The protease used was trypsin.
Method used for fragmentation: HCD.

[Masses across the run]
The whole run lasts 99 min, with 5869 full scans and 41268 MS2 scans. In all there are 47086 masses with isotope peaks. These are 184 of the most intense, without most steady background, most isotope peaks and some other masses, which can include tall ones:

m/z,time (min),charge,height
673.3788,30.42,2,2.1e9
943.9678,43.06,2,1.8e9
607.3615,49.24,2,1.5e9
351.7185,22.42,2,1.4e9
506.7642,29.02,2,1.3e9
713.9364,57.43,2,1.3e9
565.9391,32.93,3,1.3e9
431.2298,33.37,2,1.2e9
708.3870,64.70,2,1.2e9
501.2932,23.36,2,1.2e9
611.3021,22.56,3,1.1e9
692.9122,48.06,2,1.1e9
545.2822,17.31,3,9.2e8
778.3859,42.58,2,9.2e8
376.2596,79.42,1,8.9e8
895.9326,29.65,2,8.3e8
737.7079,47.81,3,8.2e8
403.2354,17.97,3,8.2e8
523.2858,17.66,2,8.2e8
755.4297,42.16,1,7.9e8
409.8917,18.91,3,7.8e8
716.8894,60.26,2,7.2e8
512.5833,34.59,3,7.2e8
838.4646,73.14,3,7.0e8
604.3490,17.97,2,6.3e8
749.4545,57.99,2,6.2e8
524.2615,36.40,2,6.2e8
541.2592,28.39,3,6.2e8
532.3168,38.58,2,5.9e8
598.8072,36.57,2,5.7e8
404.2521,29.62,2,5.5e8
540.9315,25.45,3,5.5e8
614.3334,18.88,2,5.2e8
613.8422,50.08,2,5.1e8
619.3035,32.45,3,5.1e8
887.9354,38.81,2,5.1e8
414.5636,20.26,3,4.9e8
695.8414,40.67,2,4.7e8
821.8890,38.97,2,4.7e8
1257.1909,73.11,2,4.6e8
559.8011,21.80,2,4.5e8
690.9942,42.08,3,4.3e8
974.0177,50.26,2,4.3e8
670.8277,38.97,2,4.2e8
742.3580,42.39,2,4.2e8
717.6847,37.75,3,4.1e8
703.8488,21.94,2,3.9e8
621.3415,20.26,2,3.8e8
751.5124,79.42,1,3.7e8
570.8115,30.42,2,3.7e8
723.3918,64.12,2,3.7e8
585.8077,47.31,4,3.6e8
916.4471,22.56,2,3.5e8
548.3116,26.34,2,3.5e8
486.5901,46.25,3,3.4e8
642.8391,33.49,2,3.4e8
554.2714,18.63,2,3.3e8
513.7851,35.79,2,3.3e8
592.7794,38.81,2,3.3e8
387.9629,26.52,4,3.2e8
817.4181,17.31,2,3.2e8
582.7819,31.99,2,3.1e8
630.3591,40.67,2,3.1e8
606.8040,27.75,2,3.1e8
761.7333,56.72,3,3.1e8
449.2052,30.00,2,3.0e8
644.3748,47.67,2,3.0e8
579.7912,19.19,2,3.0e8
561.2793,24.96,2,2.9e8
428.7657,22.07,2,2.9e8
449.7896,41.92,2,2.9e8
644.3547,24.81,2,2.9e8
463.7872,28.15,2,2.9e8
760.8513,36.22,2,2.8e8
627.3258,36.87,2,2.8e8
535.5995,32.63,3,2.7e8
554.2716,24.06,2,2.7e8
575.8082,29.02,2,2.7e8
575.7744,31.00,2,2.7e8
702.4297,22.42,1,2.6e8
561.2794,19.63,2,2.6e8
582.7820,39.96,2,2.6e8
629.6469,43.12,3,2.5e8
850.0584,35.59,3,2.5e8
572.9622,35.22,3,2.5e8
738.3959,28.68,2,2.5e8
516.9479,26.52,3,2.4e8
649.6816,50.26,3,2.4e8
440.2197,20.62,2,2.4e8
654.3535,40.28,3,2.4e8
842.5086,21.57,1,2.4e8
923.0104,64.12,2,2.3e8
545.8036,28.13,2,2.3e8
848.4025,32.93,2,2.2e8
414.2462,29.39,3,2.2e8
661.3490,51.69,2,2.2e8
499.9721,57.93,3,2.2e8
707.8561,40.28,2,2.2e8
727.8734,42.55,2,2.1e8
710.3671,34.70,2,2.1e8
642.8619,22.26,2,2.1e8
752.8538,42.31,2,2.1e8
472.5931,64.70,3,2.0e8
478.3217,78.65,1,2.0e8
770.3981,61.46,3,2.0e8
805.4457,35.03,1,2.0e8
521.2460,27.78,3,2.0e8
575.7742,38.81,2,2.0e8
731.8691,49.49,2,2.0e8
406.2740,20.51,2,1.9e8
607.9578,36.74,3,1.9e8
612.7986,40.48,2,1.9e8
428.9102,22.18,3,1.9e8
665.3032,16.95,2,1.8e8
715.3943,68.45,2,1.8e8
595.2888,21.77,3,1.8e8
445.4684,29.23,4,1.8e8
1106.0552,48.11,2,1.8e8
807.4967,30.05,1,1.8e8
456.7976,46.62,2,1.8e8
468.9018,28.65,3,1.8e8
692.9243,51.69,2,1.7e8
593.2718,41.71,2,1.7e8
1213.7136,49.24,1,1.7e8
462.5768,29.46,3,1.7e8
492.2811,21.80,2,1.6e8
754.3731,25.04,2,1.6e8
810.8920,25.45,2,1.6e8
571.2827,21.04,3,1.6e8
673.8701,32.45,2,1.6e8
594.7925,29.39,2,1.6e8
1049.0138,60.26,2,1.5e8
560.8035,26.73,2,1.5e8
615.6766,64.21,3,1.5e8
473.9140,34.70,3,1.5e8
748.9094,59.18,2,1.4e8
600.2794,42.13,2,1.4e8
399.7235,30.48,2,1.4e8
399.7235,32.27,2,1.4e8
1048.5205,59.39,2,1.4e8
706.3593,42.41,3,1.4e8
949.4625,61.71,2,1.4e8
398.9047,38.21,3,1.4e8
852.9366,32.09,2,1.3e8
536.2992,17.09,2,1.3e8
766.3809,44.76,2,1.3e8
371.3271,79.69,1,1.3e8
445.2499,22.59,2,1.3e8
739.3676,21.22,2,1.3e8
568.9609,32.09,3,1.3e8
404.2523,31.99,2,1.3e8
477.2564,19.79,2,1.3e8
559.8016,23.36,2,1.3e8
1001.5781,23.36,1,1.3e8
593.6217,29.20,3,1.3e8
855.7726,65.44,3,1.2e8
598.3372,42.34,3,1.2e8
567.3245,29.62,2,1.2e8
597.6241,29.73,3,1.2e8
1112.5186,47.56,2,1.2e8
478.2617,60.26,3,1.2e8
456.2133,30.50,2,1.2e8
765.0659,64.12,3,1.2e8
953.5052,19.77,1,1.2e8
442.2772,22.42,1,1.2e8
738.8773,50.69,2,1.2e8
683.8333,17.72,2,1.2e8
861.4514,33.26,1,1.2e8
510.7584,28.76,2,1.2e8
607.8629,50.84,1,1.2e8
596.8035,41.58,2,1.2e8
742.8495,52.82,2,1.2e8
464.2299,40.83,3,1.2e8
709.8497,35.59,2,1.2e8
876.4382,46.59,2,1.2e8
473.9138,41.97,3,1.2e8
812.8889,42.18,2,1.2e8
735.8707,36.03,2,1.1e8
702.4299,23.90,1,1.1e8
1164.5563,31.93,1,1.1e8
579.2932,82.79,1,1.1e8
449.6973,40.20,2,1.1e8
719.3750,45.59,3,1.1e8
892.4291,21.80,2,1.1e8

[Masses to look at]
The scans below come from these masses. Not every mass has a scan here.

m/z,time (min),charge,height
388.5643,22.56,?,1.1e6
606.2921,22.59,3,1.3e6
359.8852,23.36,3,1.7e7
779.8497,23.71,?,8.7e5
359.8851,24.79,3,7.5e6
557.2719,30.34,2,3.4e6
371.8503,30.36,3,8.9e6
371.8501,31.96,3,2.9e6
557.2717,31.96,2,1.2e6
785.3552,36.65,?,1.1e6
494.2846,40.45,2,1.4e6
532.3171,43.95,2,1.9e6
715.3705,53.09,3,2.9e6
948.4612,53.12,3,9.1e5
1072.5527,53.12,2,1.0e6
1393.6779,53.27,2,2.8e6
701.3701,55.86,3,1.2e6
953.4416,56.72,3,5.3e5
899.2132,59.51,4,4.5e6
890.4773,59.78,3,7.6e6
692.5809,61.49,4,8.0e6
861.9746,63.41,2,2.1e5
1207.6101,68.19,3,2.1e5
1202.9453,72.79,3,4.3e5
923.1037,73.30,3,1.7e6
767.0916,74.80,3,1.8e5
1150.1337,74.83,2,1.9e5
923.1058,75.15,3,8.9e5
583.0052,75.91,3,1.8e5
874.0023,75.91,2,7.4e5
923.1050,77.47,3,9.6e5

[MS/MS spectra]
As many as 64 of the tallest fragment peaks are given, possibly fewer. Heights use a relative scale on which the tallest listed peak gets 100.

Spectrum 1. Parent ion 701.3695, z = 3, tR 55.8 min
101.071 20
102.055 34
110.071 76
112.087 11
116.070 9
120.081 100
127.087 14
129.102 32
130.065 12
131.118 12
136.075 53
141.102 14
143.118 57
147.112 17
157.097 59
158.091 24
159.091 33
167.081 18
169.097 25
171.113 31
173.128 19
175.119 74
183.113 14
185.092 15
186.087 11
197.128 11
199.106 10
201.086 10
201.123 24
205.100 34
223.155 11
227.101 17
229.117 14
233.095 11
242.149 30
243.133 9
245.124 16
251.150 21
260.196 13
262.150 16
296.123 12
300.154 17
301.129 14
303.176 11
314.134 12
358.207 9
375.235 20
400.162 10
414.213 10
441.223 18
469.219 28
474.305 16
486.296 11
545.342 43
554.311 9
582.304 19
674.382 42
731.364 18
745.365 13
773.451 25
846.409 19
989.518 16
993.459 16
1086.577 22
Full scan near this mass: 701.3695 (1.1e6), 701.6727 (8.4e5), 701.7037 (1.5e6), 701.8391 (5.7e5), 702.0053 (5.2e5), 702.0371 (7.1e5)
Ion assignments:
175.12,y1 +R
262.15,y2 +S
375.24,y3 +I
474.31,y4 +V
545.34,y5 +A
674.38,y6 +E
773.45,y7 +V
989.52,y9 +SE
1086.58,y10 +P
171.11,b2 +VA
158.09,y1-NH3
245.12,y2-NH3
358.21,y3-NH3
143.12,a2
296.12,PSE-H2O internal
300.15,VEA internal
314.13,PSE internal
414.21,YHL internal
469.22,PAYH internal
582.30,PAYHL internal
745.37,PAYHLY internal
102.06,Imm-E
110.07,Imm-H
112.09,Imm-R-NH3
136.08,Imm-Y
First choice: VAPAYHLYTPSEVEAVISR
Match probability: 99%

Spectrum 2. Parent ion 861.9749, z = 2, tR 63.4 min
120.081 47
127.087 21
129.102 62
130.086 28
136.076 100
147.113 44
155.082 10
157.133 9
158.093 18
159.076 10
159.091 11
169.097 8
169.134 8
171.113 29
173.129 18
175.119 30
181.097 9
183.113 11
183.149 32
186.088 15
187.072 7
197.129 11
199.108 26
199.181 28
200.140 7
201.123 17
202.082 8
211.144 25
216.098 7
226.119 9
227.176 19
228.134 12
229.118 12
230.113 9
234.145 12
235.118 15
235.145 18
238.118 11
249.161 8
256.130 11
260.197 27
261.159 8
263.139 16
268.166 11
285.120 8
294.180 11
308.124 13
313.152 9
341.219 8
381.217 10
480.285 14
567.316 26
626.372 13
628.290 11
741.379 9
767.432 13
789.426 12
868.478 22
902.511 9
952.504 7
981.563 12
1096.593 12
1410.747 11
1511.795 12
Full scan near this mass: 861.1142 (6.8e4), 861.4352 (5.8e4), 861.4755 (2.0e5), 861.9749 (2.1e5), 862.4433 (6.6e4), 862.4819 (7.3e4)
Ion assignments:
147.11,y1 +K
260.20,y2 +L
480.29,y4 +GY
567.32,y5 +S
767.43,y7 +SI
868.48,y8 +T
981.56,y9 +I
1096.59,y10 +D
1410.75,y14
1511.80,y15 +T
211.14,b2 +LP
741.38,b8
129.10,y1-H2O
130.09,y1-NH3
294.18,b3-H2O
183.15,a2
202.08,GGS internal
216.10,TGG internal
238.12,PTG-H2O internal
256.13,PTG internal
308.12,SGY internal
313.15,PTGG internal
136.08,Imm-Y
First choice: LPTGGSLDITSISGYLK via the M+1 peak
Match probability: 99%

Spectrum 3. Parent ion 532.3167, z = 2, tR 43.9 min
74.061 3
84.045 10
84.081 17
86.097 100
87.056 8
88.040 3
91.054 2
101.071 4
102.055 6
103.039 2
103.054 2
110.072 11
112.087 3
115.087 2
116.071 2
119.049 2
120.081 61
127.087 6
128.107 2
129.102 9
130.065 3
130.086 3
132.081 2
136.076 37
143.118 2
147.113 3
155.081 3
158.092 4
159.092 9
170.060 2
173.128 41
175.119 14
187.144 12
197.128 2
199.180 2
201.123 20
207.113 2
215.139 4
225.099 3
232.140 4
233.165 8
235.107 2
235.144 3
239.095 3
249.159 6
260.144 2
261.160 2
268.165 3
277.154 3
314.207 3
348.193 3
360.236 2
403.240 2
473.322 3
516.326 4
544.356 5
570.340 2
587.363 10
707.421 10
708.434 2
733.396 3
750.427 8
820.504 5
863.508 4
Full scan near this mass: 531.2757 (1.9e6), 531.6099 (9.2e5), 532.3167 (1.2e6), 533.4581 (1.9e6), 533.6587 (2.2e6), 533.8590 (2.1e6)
Ion assignments:
175.12,y1 +R
587.36,y4 +WLL
750.43,y5 +Y
863.51,y6 +L
201.12,b2 +SI
314.21,b3 +L
158.09,y1-NH3
570.34,y4-NH3
733.40,y5-NH3
173.13,a2
249.16,LY-CO internal
277.15,LY internal
86.10,Imm-L/I
112.09,Imm-R-NH3
136.08,Imm-Y
159.09,Imm-W
First choice: SILYWLLR
Match probability: 35%

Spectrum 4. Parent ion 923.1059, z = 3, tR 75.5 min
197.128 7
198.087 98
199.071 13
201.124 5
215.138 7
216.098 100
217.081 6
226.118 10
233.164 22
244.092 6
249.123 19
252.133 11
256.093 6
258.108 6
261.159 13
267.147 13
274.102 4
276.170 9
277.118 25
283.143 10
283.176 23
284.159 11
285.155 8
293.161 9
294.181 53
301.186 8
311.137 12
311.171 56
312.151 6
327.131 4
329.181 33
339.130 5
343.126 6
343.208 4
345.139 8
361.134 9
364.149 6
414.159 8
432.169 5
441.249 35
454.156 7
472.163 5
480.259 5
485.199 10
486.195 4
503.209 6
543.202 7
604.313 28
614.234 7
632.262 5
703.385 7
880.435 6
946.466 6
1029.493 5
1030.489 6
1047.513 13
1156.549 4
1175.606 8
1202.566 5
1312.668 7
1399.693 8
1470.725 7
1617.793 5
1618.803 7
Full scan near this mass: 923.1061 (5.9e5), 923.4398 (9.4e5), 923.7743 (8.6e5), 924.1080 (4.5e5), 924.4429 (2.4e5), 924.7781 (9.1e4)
Ion assignments: no assignments
First choice: unidentified

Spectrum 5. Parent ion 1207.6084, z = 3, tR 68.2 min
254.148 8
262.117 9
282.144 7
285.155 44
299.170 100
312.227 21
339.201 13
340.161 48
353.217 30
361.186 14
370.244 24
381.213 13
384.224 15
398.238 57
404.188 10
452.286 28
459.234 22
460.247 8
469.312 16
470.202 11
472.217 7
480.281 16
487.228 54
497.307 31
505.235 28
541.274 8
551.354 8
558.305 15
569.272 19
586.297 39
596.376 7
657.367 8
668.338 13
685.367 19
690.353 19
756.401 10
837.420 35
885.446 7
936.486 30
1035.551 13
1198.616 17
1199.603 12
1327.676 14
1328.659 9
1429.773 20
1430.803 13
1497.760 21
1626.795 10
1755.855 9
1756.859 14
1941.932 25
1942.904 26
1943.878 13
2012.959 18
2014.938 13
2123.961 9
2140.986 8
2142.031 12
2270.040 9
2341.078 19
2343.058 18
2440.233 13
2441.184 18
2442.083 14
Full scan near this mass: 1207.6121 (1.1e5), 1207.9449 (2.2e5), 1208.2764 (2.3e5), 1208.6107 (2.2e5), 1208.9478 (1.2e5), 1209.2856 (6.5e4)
Ion assignments:
404.19,y3 +NDR
505.24,y4 +T
690.35,y5 +K(cam)
837.42,y6 +F
936.49,y7 +V
1035.55,y8 +V
1198.62,y9 +Y
1327.68,y10 +E
1497.76,y12 +GL
1626.80,y13 +E
1755.86,y14 +E
1941.93,y16 +GE
2012.96,y17 +A
2140.99,y18 +Q
2270.04,y19 +E
2341.08,y20 +A
299.17,b3 +GQL
398.24,b4 +V
497.31,b5 +V
596.38,b6 +V
487.23,y4-H2O
2123.96,y18-NH3
282.14,b3-NH3
381.21,b4-NH3
480.28,b5-NH3
370.24,a4
469.31,a5
262.12,NF internal
312.23,LVV internal
340.16,PQN internal
361.19,NFV internal
586.30,PQNFV internal
685.37,PQNFVV internal
1756.86,y14 13C
First choice: GQLVVVPQNFVVAEQAGEEEGLEYVVFK(cam)TNDR
Match probability: 90%

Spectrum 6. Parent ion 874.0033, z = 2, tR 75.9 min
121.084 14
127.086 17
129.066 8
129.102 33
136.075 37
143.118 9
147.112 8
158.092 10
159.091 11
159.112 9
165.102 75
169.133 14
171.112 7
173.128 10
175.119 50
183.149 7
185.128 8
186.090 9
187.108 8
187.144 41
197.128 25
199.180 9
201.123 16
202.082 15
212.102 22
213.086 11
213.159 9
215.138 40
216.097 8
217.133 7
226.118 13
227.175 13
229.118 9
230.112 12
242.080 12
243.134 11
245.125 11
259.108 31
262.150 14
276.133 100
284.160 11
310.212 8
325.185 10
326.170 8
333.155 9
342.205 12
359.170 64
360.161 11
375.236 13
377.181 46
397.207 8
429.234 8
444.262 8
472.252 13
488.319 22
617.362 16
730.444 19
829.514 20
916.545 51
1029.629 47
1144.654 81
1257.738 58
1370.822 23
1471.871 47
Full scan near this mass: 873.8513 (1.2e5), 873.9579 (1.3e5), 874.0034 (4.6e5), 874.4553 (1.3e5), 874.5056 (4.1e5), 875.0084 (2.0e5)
Ion assignments:
175.12,y1 +R
262.15,y2 +S
375.24,y3 +L
488.32,y4 +I
617.36,y5 +E
730.44,y6 +I
829.51,y7 +V
916.55,y8 +S
1029.63,y9 +L
1144.65,y10 +D
1257.74,y11 +I
1370.82,y12 +L
1471.87,y13 +T
276.13,b2 +FQ
377.18,b3 +T
158.09,y1-NH3
245.13,y2-NH3
259.11,b2-NH3
359.17,b3-H2O
472.25,b4-H2O
159.11,SV-CO internal
173.13,LS-CO internal
187.11,SV internal
187.14,TL-CO internal
197.13,TL-H2O internal
199.18,LI-CO internal
201.12,LS internal
212.10,QT-H2O internal
213.16,VI internal
215.14,TL internal
227.18,LI internal
229.12,ID internal
230.11,QT internal
243.13,IE internal
429.23,IDLS internal
First choice: FQTLIDLSVIEILSR
Match probability: 99%

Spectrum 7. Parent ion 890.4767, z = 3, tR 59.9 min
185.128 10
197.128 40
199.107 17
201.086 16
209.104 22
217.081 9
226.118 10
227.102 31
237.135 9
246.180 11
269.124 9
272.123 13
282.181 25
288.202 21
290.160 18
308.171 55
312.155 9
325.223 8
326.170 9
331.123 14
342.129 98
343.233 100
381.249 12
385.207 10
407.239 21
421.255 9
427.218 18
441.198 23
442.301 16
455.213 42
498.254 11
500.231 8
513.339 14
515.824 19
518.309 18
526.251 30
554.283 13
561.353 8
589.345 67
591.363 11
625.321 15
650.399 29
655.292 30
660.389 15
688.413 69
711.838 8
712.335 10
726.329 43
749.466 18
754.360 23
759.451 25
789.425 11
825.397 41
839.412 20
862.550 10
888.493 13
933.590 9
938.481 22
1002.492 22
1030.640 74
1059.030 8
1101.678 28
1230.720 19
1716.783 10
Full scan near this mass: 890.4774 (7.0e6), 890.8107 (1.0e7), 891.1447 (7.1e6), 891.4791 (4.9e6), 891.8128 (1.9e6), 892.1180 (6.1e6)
Ion assignments: no assignments
First choice: not identified

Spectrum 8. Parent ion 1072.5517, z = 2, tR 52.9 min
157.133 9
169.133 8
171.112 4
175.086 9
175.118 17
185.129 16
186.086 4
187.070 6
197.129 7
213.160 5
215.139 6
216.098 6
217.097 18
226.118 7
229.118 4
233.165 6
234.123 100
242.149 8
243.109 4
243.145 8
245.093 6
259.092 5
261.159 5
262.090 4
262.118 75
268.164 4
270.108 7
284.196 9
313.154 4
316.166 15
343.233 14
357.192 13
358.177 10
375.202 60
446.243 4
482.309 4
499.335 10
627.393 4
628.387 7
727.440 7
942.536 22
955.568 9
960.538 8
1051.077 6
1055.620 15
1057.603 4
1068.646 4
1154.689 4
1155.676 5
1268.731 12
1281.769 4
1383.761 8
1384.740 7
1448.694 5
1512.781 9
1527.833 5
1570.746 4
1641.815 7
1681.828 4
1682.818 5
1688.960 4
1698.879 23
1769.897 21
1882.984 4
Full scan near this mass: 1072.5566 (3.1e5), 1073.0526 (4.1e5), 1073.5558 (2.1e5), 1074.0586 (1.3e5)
Ion assignments:
343.23,y3 +PVK
499.34,y4 +R
727.44,y6 +VE
942.54,y8 +SQ
1055.62,y9 +I
1154.69,y10 +V
1268.73,y11 +N
1383.76,y12 +D
1698.88,y15 +GEE
1769.90,y16 +A
1882.98,y17 +L
262.12,b2 +NF
375.20,b3 +L
446.24,b4 +A
482.31,y4-NH3
1681.83,y15-NH3
245.09,b2-NH3
357.19,b3-H2O
358.18,b3-NH3
234.12,a2
157.13,LA-CO internal
169.13,PV-CO internal
185.13,LA internal
187.07,GE internal
197.13,PV internal
213.16,VI internal
216.10,SQ internal
229.12,VE internal
233.17,FL-CO internal
242.15,LAG internal
259.09,EE internal
261.16,FL internal
1682.82,y15-NH3 13C
First choice: NFLAGEEDNVISQVERPVK
Match probability: 99%

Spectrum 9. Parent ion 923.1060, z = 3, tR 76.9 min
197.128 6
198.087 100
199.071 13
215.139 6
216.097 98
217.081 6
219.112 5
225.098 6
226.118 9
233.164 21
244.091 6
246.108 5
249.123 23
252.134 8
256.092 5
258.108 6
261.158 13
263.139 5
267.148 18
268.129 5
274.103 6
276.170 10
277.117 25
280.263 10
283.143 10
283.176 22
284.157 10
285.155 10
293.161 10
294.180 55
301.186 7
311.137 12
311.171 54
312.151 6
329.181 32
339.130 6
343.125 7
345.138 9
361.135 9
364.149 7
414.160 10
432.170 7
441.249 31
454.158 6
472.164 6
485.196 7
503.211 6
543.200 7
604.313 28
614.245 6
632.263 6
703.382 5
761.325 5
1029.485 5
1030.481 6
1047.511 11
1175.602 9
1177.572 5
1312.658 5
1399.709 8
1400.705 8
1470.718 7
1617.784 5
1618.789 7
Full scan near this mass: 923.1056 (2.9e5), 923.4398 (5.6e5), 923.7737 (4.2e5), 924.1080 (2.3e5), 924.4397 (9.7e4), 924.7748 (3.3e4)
Ion assignments: no assignments
First choice: no confident match

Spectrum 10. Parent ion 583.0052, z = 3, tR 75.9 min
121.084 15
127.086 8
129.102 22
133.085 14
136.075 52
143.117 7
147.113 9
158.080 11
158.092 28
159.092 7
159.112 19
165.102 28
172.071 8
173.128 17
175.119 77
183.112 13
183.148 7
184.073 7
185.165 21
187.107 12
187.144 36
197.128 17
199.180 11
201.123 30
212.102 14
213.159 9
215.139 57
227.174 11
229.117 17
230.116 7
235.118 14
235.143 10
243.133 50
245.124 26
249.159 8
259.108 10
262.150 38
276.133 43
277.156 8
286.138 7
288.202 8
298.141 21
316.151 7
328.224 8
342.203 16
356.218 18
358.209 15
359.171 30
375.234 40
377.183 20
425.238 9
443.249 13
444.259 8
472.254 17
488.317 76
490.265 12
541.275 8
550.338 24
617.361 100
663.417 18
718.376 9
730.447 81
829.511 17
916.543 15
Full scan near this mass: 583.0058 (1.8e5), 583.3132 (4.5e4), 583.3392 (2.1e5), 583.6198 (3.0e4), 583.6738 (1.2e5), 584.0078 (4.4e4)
Same neutral mass as scan 6, at another charge and at about the same time. Recurring here: scan 6's y1, y2, y3, y4, y5, y6, y7 and y8.
Ion assignments:
175.12,y1 +R
262.15,y2 +S
375.23,y3 +L
488.32,y4 +I
617.36,y5 +E
730.45,y6 +I
829.51,y7 +V
916.54,y8 +S
276.13,b2 +FQ
377.18,b3 +T
490.27,b4 +L
718.38,b6 +ID
158.09,y1-NH3
245.12,y2-NH3
358.21,y3-NH3
259.11,b2-NH3
359.17,b3-H2O
472.25,b4-H2O
159.11,SV-CO internal
173.13,LS-CO internal
183.11,LS-H2O internal
185.17,VI-CO internal
187.11,SV internal
187.14,TL-CO internal
197.13,TL-H2O internal
199.18,LI-CO internal
201.12,LS internal
213.16,VI internal
215.14,TL internal
227.17,LI internal
229.12,ID internal
243.13,IE internal
298.14,DLS-H2O internal
316.15,DLS internal
328.22,TLI internal
342.20,LID internal
356.22,IEI internal
443.25,TLID internal
First choice: FQTLIDLSVIEILSR
Match probability: 99%

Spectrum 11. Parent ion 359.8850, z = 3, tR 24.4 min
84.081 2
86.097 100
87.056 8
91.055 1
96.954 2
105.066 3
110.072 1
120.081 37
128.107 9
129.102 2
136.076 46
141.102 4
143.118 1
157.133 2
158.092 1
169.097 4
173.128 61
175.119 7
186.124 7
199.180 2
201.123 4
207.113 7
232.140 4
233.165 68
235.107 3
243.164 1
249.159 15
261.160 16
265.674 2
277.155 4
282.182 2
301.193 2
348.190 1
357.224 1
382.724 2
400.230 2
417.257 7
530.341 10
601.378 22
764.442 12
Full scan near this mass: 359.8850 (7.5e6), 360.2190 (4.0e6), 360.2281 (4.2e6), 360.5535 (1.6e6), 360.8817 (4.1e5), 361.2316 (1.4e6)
Ion assignments: no assignments
First choice: unassigned

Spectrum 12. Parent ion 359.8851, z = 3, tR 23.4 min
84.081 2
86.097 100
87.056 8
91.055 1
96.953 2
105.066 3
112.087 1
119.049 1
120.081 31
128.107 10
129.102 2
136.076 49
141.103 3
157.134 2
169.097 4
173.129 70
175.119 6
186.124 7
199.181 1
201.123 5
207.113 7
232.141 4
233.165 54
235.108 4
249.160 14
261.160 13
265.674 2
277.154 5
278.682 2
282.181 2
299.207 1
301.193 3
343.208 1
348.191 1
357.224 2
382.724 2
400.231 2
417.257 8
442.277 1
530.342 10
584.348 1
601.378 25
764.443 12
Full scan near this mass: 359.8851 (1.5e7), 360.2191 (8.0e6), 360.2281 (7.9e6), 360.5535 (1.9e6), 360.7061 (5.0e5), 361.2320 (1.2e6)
Ion assignments: no assignments
First choice: no reliable match

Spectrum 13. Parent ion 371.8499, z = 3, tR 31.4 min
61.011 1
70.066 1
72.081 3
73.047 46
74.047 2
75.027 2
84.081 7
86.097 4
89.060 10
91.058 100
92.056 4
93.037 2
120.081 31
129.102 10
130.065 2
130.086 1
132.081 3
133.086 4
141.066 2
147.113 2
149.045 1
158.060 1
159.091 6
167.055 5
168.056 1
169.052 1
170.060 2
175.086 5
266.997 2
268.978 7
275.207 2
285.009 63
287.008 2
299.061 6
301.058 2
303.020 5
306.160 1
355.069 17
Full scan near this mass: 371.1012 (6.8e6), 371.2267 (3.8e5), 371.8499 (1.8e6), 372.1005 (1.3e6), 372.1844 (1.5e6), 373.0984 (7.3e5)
Ion assignments:
147.11,y1 +K
275.21,y2 +K
129.10,y1-H2O
130.09,y1-NH3
306.16,a2
84.08,Imm-K-NH3
120.08,Imm-F
159.09,Imm-W
First choice: FWADFGDKK
Match probability: 90%

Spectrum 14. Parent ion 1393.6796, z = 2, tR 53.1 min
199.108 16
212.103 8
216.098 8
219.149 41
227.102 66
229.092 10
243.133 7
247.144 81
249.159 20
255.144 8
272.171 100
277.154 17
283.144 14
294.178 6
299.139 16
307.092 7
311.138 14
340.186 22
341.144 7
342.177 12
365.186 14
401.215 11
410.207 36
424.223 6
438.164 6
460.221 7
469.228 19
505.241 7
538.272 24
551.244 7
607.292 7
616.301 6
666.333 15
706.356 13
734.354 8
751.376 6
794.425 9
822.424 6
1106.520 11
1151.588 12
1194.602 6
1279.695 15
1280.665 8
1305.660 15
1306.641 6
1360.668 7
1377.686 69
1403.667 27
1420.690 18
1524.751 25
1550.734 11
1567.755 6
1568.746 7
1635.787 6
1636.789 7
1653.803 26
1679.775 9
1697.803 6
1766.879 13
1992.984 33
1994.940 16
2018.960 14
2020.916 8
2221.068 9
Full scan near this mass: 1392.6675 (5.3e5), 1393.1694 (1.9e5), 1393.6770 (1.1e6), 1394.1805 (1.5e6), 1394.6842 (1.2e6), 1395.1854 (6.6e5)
Ion assignments: no assignments
First choice: unknown

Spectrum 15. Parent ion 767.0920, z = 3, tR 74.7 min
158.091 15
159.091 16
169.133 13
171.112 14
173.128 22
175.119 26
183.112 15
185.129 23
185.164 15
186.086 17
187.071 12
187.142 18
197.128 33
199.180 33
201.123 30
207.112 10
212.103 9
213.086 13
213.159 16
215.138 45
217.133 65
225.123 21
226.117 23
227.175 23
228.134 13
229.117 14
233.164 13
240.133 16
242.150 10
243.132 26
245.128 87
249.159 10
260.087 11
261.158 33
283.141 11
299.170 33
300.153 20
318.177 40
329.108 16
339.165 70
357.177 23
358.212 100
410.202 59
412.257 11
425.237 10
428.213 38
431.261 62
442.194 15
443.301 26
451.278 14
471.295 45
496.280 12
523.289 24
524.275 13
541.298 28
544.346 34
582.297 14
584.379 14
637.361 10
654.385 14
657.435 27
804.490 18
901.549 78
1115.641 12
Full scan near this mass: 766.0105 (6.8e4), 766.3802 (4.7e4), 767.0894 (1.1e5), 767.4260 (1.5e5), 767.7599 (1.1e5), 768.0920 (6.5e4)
Ion assignments:
261.16,y2 +NK
318.18,y3 +G
431.26,y4 +L
544.35,y5 +I
657.44,y6 +L
804.49,y7 +F
901.55,y8 +P
451.28,y8++
1115.64,y10 +DV
243.13,b2 +EL
357.18,b3 +N
428.21,b4 +A
541.30,b5 +L
654.39,b6 +L
225.12,b2-H2O
339.17,b3-H2O
410.20,b4-H2O
523.29,b5-H2O
524.28,b5-NH3
637.36,b6-NH3
215.14,a2
158.09,NA-CO internal
169.13,VP-CO internal
171.11,LG internal
173.13,LS-CO internal
183.11,LS-H2O internal
185.13,AL internal
186.09,NA internal
187.07,AD internal
197.13,VP internal
199.18,LL-CO internal
201.12,LS internal
217.13,PF-CO internal
227.18,LL internal
228.13,LN internal
245.13,PF internal
260.09,SDG internal
299.17,LNA internal
300.15,LAD internal
358.21,PFL internal
412.26,LNAL internal
471.30,PFLI internal
584.38,PFLIL internal
First choice: ELNALLSDGSLADVPFLILGNK
Match probability: 99%

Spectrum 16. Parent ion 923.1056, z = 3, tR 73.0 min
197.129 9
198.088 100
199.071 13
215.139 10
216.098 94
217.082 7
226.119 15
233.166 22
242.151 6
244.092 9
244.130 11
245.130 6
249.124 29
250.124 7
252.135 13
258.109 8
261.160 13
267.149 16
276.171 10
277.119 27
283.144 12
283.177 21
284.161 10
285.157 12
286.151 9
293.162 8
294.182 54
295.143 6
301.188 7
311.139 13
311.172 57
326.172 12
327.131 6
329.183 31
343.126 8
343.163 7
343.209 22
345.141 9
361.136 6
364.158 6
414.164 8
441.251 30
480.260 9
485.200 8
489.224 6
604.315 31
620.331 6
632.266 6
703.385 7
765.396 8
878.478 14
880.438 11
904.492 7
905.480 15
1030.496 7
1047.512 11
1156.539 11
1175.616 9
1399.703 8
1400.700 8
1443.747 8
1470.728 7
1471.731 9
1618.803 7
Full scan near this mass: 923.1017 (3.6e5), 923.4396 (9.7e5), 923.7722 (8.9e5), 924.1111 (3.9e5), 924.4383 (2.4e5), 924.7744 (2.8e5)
Ion assignments: no assignments
First choice: unidentified

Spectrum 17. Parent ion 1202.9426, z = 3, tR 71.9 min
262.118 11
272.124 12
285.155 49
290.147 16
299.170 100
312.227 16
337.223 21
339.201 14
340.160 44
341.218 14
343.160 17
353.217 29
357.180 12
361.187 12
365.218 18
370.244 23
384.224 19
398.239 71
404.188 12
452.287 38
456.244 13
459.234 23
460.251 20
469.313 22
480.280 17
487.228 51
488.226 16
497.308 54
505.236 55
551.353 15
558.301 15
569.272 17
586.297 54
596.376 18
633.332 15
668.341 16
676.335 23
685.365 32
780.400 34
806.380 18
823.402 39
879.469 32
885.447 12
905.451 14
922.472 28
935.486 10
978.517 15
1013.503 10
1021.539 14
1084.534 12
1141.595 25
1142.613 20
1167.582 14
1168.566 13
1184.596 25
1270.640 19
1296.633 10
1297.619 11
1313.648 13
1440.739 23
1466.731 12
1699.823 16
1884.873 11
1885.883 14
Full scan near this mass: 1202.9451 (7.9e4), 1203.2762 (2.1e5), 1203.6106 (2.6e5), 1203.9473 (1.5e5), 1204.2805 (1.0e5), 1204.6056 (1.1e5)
Ion assignments: no assignments
First choice: none found

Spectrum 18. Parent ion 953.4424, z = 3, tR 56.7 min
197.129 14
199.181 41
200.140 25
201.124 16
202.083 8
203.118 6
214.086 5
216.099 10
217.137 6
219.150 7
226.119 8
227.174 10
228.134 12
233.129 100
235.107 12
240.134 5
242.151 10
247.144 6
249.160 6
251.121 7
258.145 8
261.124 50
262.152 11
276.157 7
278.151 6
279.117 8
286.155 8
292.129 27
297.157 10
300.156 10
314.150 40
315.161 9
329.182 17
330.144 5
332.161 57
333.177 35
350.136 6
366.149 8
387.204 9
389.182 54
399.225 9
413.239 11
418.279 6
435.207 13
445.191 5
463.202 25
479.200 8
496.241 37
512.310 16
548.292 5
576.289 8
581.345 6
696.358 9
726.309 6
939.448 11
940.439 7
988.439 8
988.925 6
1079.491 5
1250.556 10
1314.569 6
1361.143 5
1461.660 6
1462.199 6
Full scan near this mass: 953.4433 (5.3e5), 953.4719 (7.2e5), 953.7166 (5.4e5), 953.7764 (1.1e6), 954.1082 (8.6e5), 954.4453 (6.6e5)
Ion assignments:
276.16,y2 +EK
333.18,y3 +G
496.24,y4 +Y
696.36,y6 +SI
939.45,y9 +GGE
1314.57,y13
726.31,y14++ +H
227.17,b2 +II
258.15,y2-H2O
315.16,y3-H2O
199.18,a2
First choice: IIPSFMIQGGDFTHGNGM(ox)GGESIYGEK
Match probability: 80%
Not ruled out: IIPSFMIQGGDFTHGNGM(ox)GGESIYGQ(deam)K [5%]
Different peptides fit this precursor.

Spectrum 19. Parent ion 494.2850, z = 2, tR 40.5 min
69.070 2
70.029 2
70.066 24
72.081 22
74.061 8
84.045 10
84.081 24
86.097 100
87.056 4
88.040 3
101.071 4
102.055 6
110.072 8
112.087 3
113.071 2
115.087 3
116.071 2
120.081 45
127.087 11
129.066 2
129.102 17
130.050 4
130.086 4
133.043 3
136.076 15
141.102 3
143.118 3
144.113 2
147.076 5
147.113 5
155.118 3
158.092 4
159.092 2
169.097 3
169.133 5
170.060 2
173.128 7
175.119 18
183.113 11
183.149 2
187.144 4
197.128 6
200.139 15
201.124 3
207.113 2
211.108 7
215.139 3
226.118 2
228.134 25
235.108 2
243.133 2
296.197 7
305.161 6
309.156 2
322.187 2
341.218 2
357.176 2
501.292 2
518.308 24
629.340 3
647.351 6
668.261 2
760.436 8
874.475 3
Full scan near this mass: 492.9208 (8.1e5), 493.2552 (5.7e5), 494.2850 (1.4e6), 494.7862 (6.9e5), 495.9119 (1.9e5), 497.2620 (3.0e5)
Ion assignments:
175.12,y1 +R
322.19,y2 +F
518.31,y4 +PV
647.35,y5 +E
760.44,y6 +I
874.48,y7 +N
228.13,b2 +LN
341.22,b3 +I
158.09,y1-NH3
305.16,y2-NH3
629.34,y5-H2O
211.11,b2-NH3
200.14,a2
169.13,PV-CO internal
197.13,PV internal
215.14,IE-CO internal
243.13,IE internal
357.18,NIE internal
70.07,Imm-P
72.08,Imm-V
84.05,Imm-E-H2O
86.10,Imm-L/I
87.06,Imm-N
102.06,Imm-E
112.09,Imm-R-NH3
120.08,Imm-F
First choice: LNIEPVFR
Match probability: 99%

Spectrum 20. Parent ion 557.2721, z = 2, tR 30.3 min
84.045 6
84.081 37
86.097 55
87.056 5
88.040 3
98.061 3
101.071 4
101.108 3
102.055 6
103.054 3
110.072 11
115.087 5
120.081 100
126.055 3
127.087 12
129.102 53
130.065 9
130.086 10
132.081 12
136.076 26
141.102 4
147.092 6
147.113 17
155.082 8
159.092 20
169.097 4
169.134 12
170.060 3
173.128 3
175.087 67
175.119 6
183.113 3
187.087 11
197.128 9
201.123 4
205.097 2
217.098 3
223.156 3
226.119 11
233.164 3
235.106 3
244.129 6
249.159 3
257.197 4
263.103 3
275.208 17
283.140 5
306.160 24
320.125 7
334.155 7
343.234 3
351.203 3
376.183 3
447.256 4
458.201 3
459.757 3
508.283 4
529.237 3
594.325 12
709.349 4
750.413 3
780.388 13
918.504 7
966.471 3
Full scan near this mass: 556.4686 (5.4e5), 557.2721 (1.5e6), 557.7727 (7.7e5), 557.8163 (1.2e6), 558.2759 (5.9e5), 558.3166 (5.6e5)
Ion assignments:
147.11,y1 +K
275.21,y2 +K
447.26,y4 +GD
594.33,y5 +F
709.35,y6 +D
780.39,y7 +A
966.47,y8 +W
334.16,b2 +FW
129.10,y1-H2O
130.09,y1-NH3
257.20,y2-H2O
306.16,a2
320.13,DFG internal
84.08,Imm-K-NH3
88.04,Imm-D
101.11,Imm-K
120.08,Imm-F
159.09,Imm-W
First choice: FWADFGDKK
Match probability: 99%

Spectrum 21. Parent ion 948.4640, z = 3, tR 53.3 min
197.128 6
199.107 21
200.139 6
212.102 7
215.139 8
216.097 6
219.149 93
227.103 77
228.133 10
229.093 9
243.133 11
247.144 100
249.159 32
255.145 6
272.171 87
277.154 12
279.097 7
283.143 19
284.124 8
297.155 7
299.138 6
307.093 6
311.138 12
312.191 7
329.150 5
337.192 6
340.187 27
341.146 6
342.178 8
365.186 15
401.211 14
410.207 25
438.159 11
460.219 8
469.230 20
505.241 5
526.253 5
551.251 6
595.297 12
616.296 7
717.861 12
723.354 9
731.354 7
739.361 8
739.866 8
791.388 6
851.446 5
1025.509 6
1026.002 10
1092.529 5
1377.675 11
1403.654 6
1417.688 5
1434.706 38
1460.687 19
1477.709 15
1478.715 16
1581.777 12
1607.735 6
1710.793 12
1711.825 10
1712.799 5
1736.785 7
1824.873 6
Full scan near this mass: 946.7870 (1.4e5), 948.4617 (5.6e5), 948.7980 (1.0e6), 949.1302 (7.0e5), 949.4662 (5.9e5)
Ion assignments:
272.17,y2 +PR
401.21,y3 +E
1477.71,y11
739.36,y11++
247.14,b2 +VF
410.21,b3 +Y
255.15,y2-NH3
1460.69,y11-NH3
1607.74,y12-NH3
1736.79,y13-NH3
219.15,a2
228.13,LGG internal
229.09,GGN internal
340.19,PEI internal
341.15,NPE internal
342.18,LGGN internal
469.23,PEIE internal
616.30,PEIEF internal
739.87,y11++ 13C
1478.72,y11 13C
First choice: VFYLGGNPEIEFPETQQK(succ)QHEPR
Match probability: 25%

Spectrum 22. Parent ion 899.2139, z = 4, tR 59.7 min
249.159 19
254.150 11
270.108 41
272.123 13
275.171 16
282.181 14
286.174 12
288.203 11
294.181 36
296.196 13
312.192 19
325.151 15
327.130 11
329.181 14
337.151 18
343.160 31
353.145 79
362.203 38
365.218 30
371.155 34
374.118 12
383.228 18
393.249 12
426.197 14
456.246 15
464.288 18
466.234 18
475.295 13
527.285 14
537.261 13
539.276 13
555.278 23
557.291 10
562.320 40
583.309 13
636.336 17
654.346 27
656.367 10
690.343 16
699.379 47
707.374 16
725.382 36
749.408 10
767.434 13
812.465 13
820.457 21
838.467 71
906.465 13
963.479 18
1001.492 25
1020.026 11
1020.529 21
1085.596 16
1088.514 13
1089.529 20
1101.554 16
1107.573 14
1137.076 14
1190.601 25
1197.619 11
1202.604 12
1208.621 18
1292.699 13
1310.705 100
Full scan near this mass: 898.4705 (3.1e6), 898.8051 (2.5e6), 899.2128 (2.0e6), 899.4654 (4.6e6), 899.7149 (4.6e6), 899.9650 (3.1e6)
Ion assignments:
275.17,y3 +AGK
362.20,y4 +S
562.32,y6 +SL
699.38,y7 +H
812.47,y8 +I
1085.60,y11 +SVS
1310.71,y13 +PQ
963.48,y18++
1020.03,y19++ +L
1101.55,y20++ +Y
1137.08,y21++ +A
282.18,b3 +API
383.23,b4 +T
654.35,b7 +VGD
725.38,b8 +A
838.47,b9 +I
1107.57,b12 +PDG
1208.62,b13 +T
1292.70,y13-H2O
365.22,b4-H2O
464.29,b5-H2O
636.34,b7-H2O
707.37,b8-H2O
820.46,b9-H2O
1190.60,b13-H2O
270.11,PDG internal
272.12,VGD internal
286.17,TLA internal
294.18,PIT-H2O internal
312.19,PIT internal
329.18,LSAG internal
343.16,VGDA internal
371.16,PDGT internal
374.12,DEE internal
555.28,PDGTLA internal
583.31,PITVGD internal
1020.53,y19++ 13C
First choice: APITVGDAIPDGTLAYLDEENKPQSVSIHSLSAGK
Match probability: 99%

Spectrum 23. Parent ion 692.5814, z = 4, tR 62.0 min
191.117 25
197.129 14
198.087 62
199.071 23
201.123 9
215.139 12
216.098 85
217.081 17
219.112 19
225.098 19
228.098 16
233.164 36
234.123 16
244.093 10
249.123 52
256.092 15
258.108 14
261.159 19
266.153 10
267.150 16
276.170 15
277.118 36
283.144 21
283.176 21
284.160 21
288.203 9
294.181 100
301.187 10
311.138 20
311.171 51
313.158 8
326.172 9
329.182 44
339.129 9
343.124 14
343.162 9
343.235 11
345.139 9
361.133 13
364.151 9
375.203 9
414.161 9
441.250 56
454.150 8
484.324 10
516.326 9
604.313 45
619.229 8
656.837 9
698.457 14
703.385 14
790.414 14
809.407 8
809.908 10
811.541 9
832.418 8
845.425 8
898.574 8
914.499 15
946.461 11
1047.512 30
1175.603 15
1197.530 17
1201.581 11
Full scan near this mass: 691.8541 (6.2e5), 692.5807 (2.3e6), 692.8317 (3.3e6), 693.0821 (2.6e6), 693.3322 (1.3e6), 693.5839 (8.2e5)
Ion assignments: no assignments
First choice: not identified

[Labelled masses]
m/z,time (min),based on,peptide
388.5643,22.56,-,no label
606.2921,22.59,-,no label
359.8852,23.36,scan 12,no label
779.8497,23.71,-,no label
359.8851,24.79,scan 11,no label
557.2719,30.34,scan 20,FWADFGDKK
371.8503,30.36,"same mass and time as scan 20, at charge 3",FWADFGDKK
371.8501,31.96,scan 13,FWADFGDKK
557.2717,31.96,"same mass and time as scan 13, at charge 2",FWADFGDKK
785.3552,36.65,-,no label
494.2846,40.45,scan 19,LNIEPVFR
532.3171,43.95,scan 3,SILYWLLR (only a guess)
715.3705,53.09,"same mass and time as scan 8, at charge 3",NFLAGEEDNVISQVERPVK
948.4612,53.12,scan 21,VFYLGGNPEIEFPETQQK(succ)QHEPR (only a guess)
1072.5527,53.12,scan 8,NFLAGEEDNVISQVERPVK
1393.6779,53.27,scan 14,no label
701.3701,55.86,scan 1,VAPAYHLYTPSEVEAVISR
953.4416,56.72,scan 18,IIPSFMIQGGDFTHGNGM(ox)GGESIYGEK (uncertain)
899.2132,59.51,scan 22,APITVGDAIPDGTLAYLDEENKPQSVSIHSLSAGK
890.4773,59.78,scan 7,no label
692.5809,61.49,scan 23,no label
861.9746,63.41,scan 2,LPTGGSLDITSISGYLK via the M+1 peak
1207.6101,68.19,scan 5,GQLVVVPQNFVVAEQAGEEEGLEYVVFK(cam)TNDR
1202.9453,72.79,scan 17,no label
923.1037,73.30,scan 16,no label
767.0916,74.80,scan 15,ELNALLSDGSLADVPFLILGNK
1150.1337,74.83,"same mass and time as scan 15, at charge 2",ELNALLSDGSLADVPFLILGNK
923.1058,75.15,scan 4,no label
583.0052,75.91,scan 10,FQTLIDLSVIEILSR
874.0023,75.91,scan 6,FQTLIDLSVIEILSR
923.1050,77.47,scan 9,no label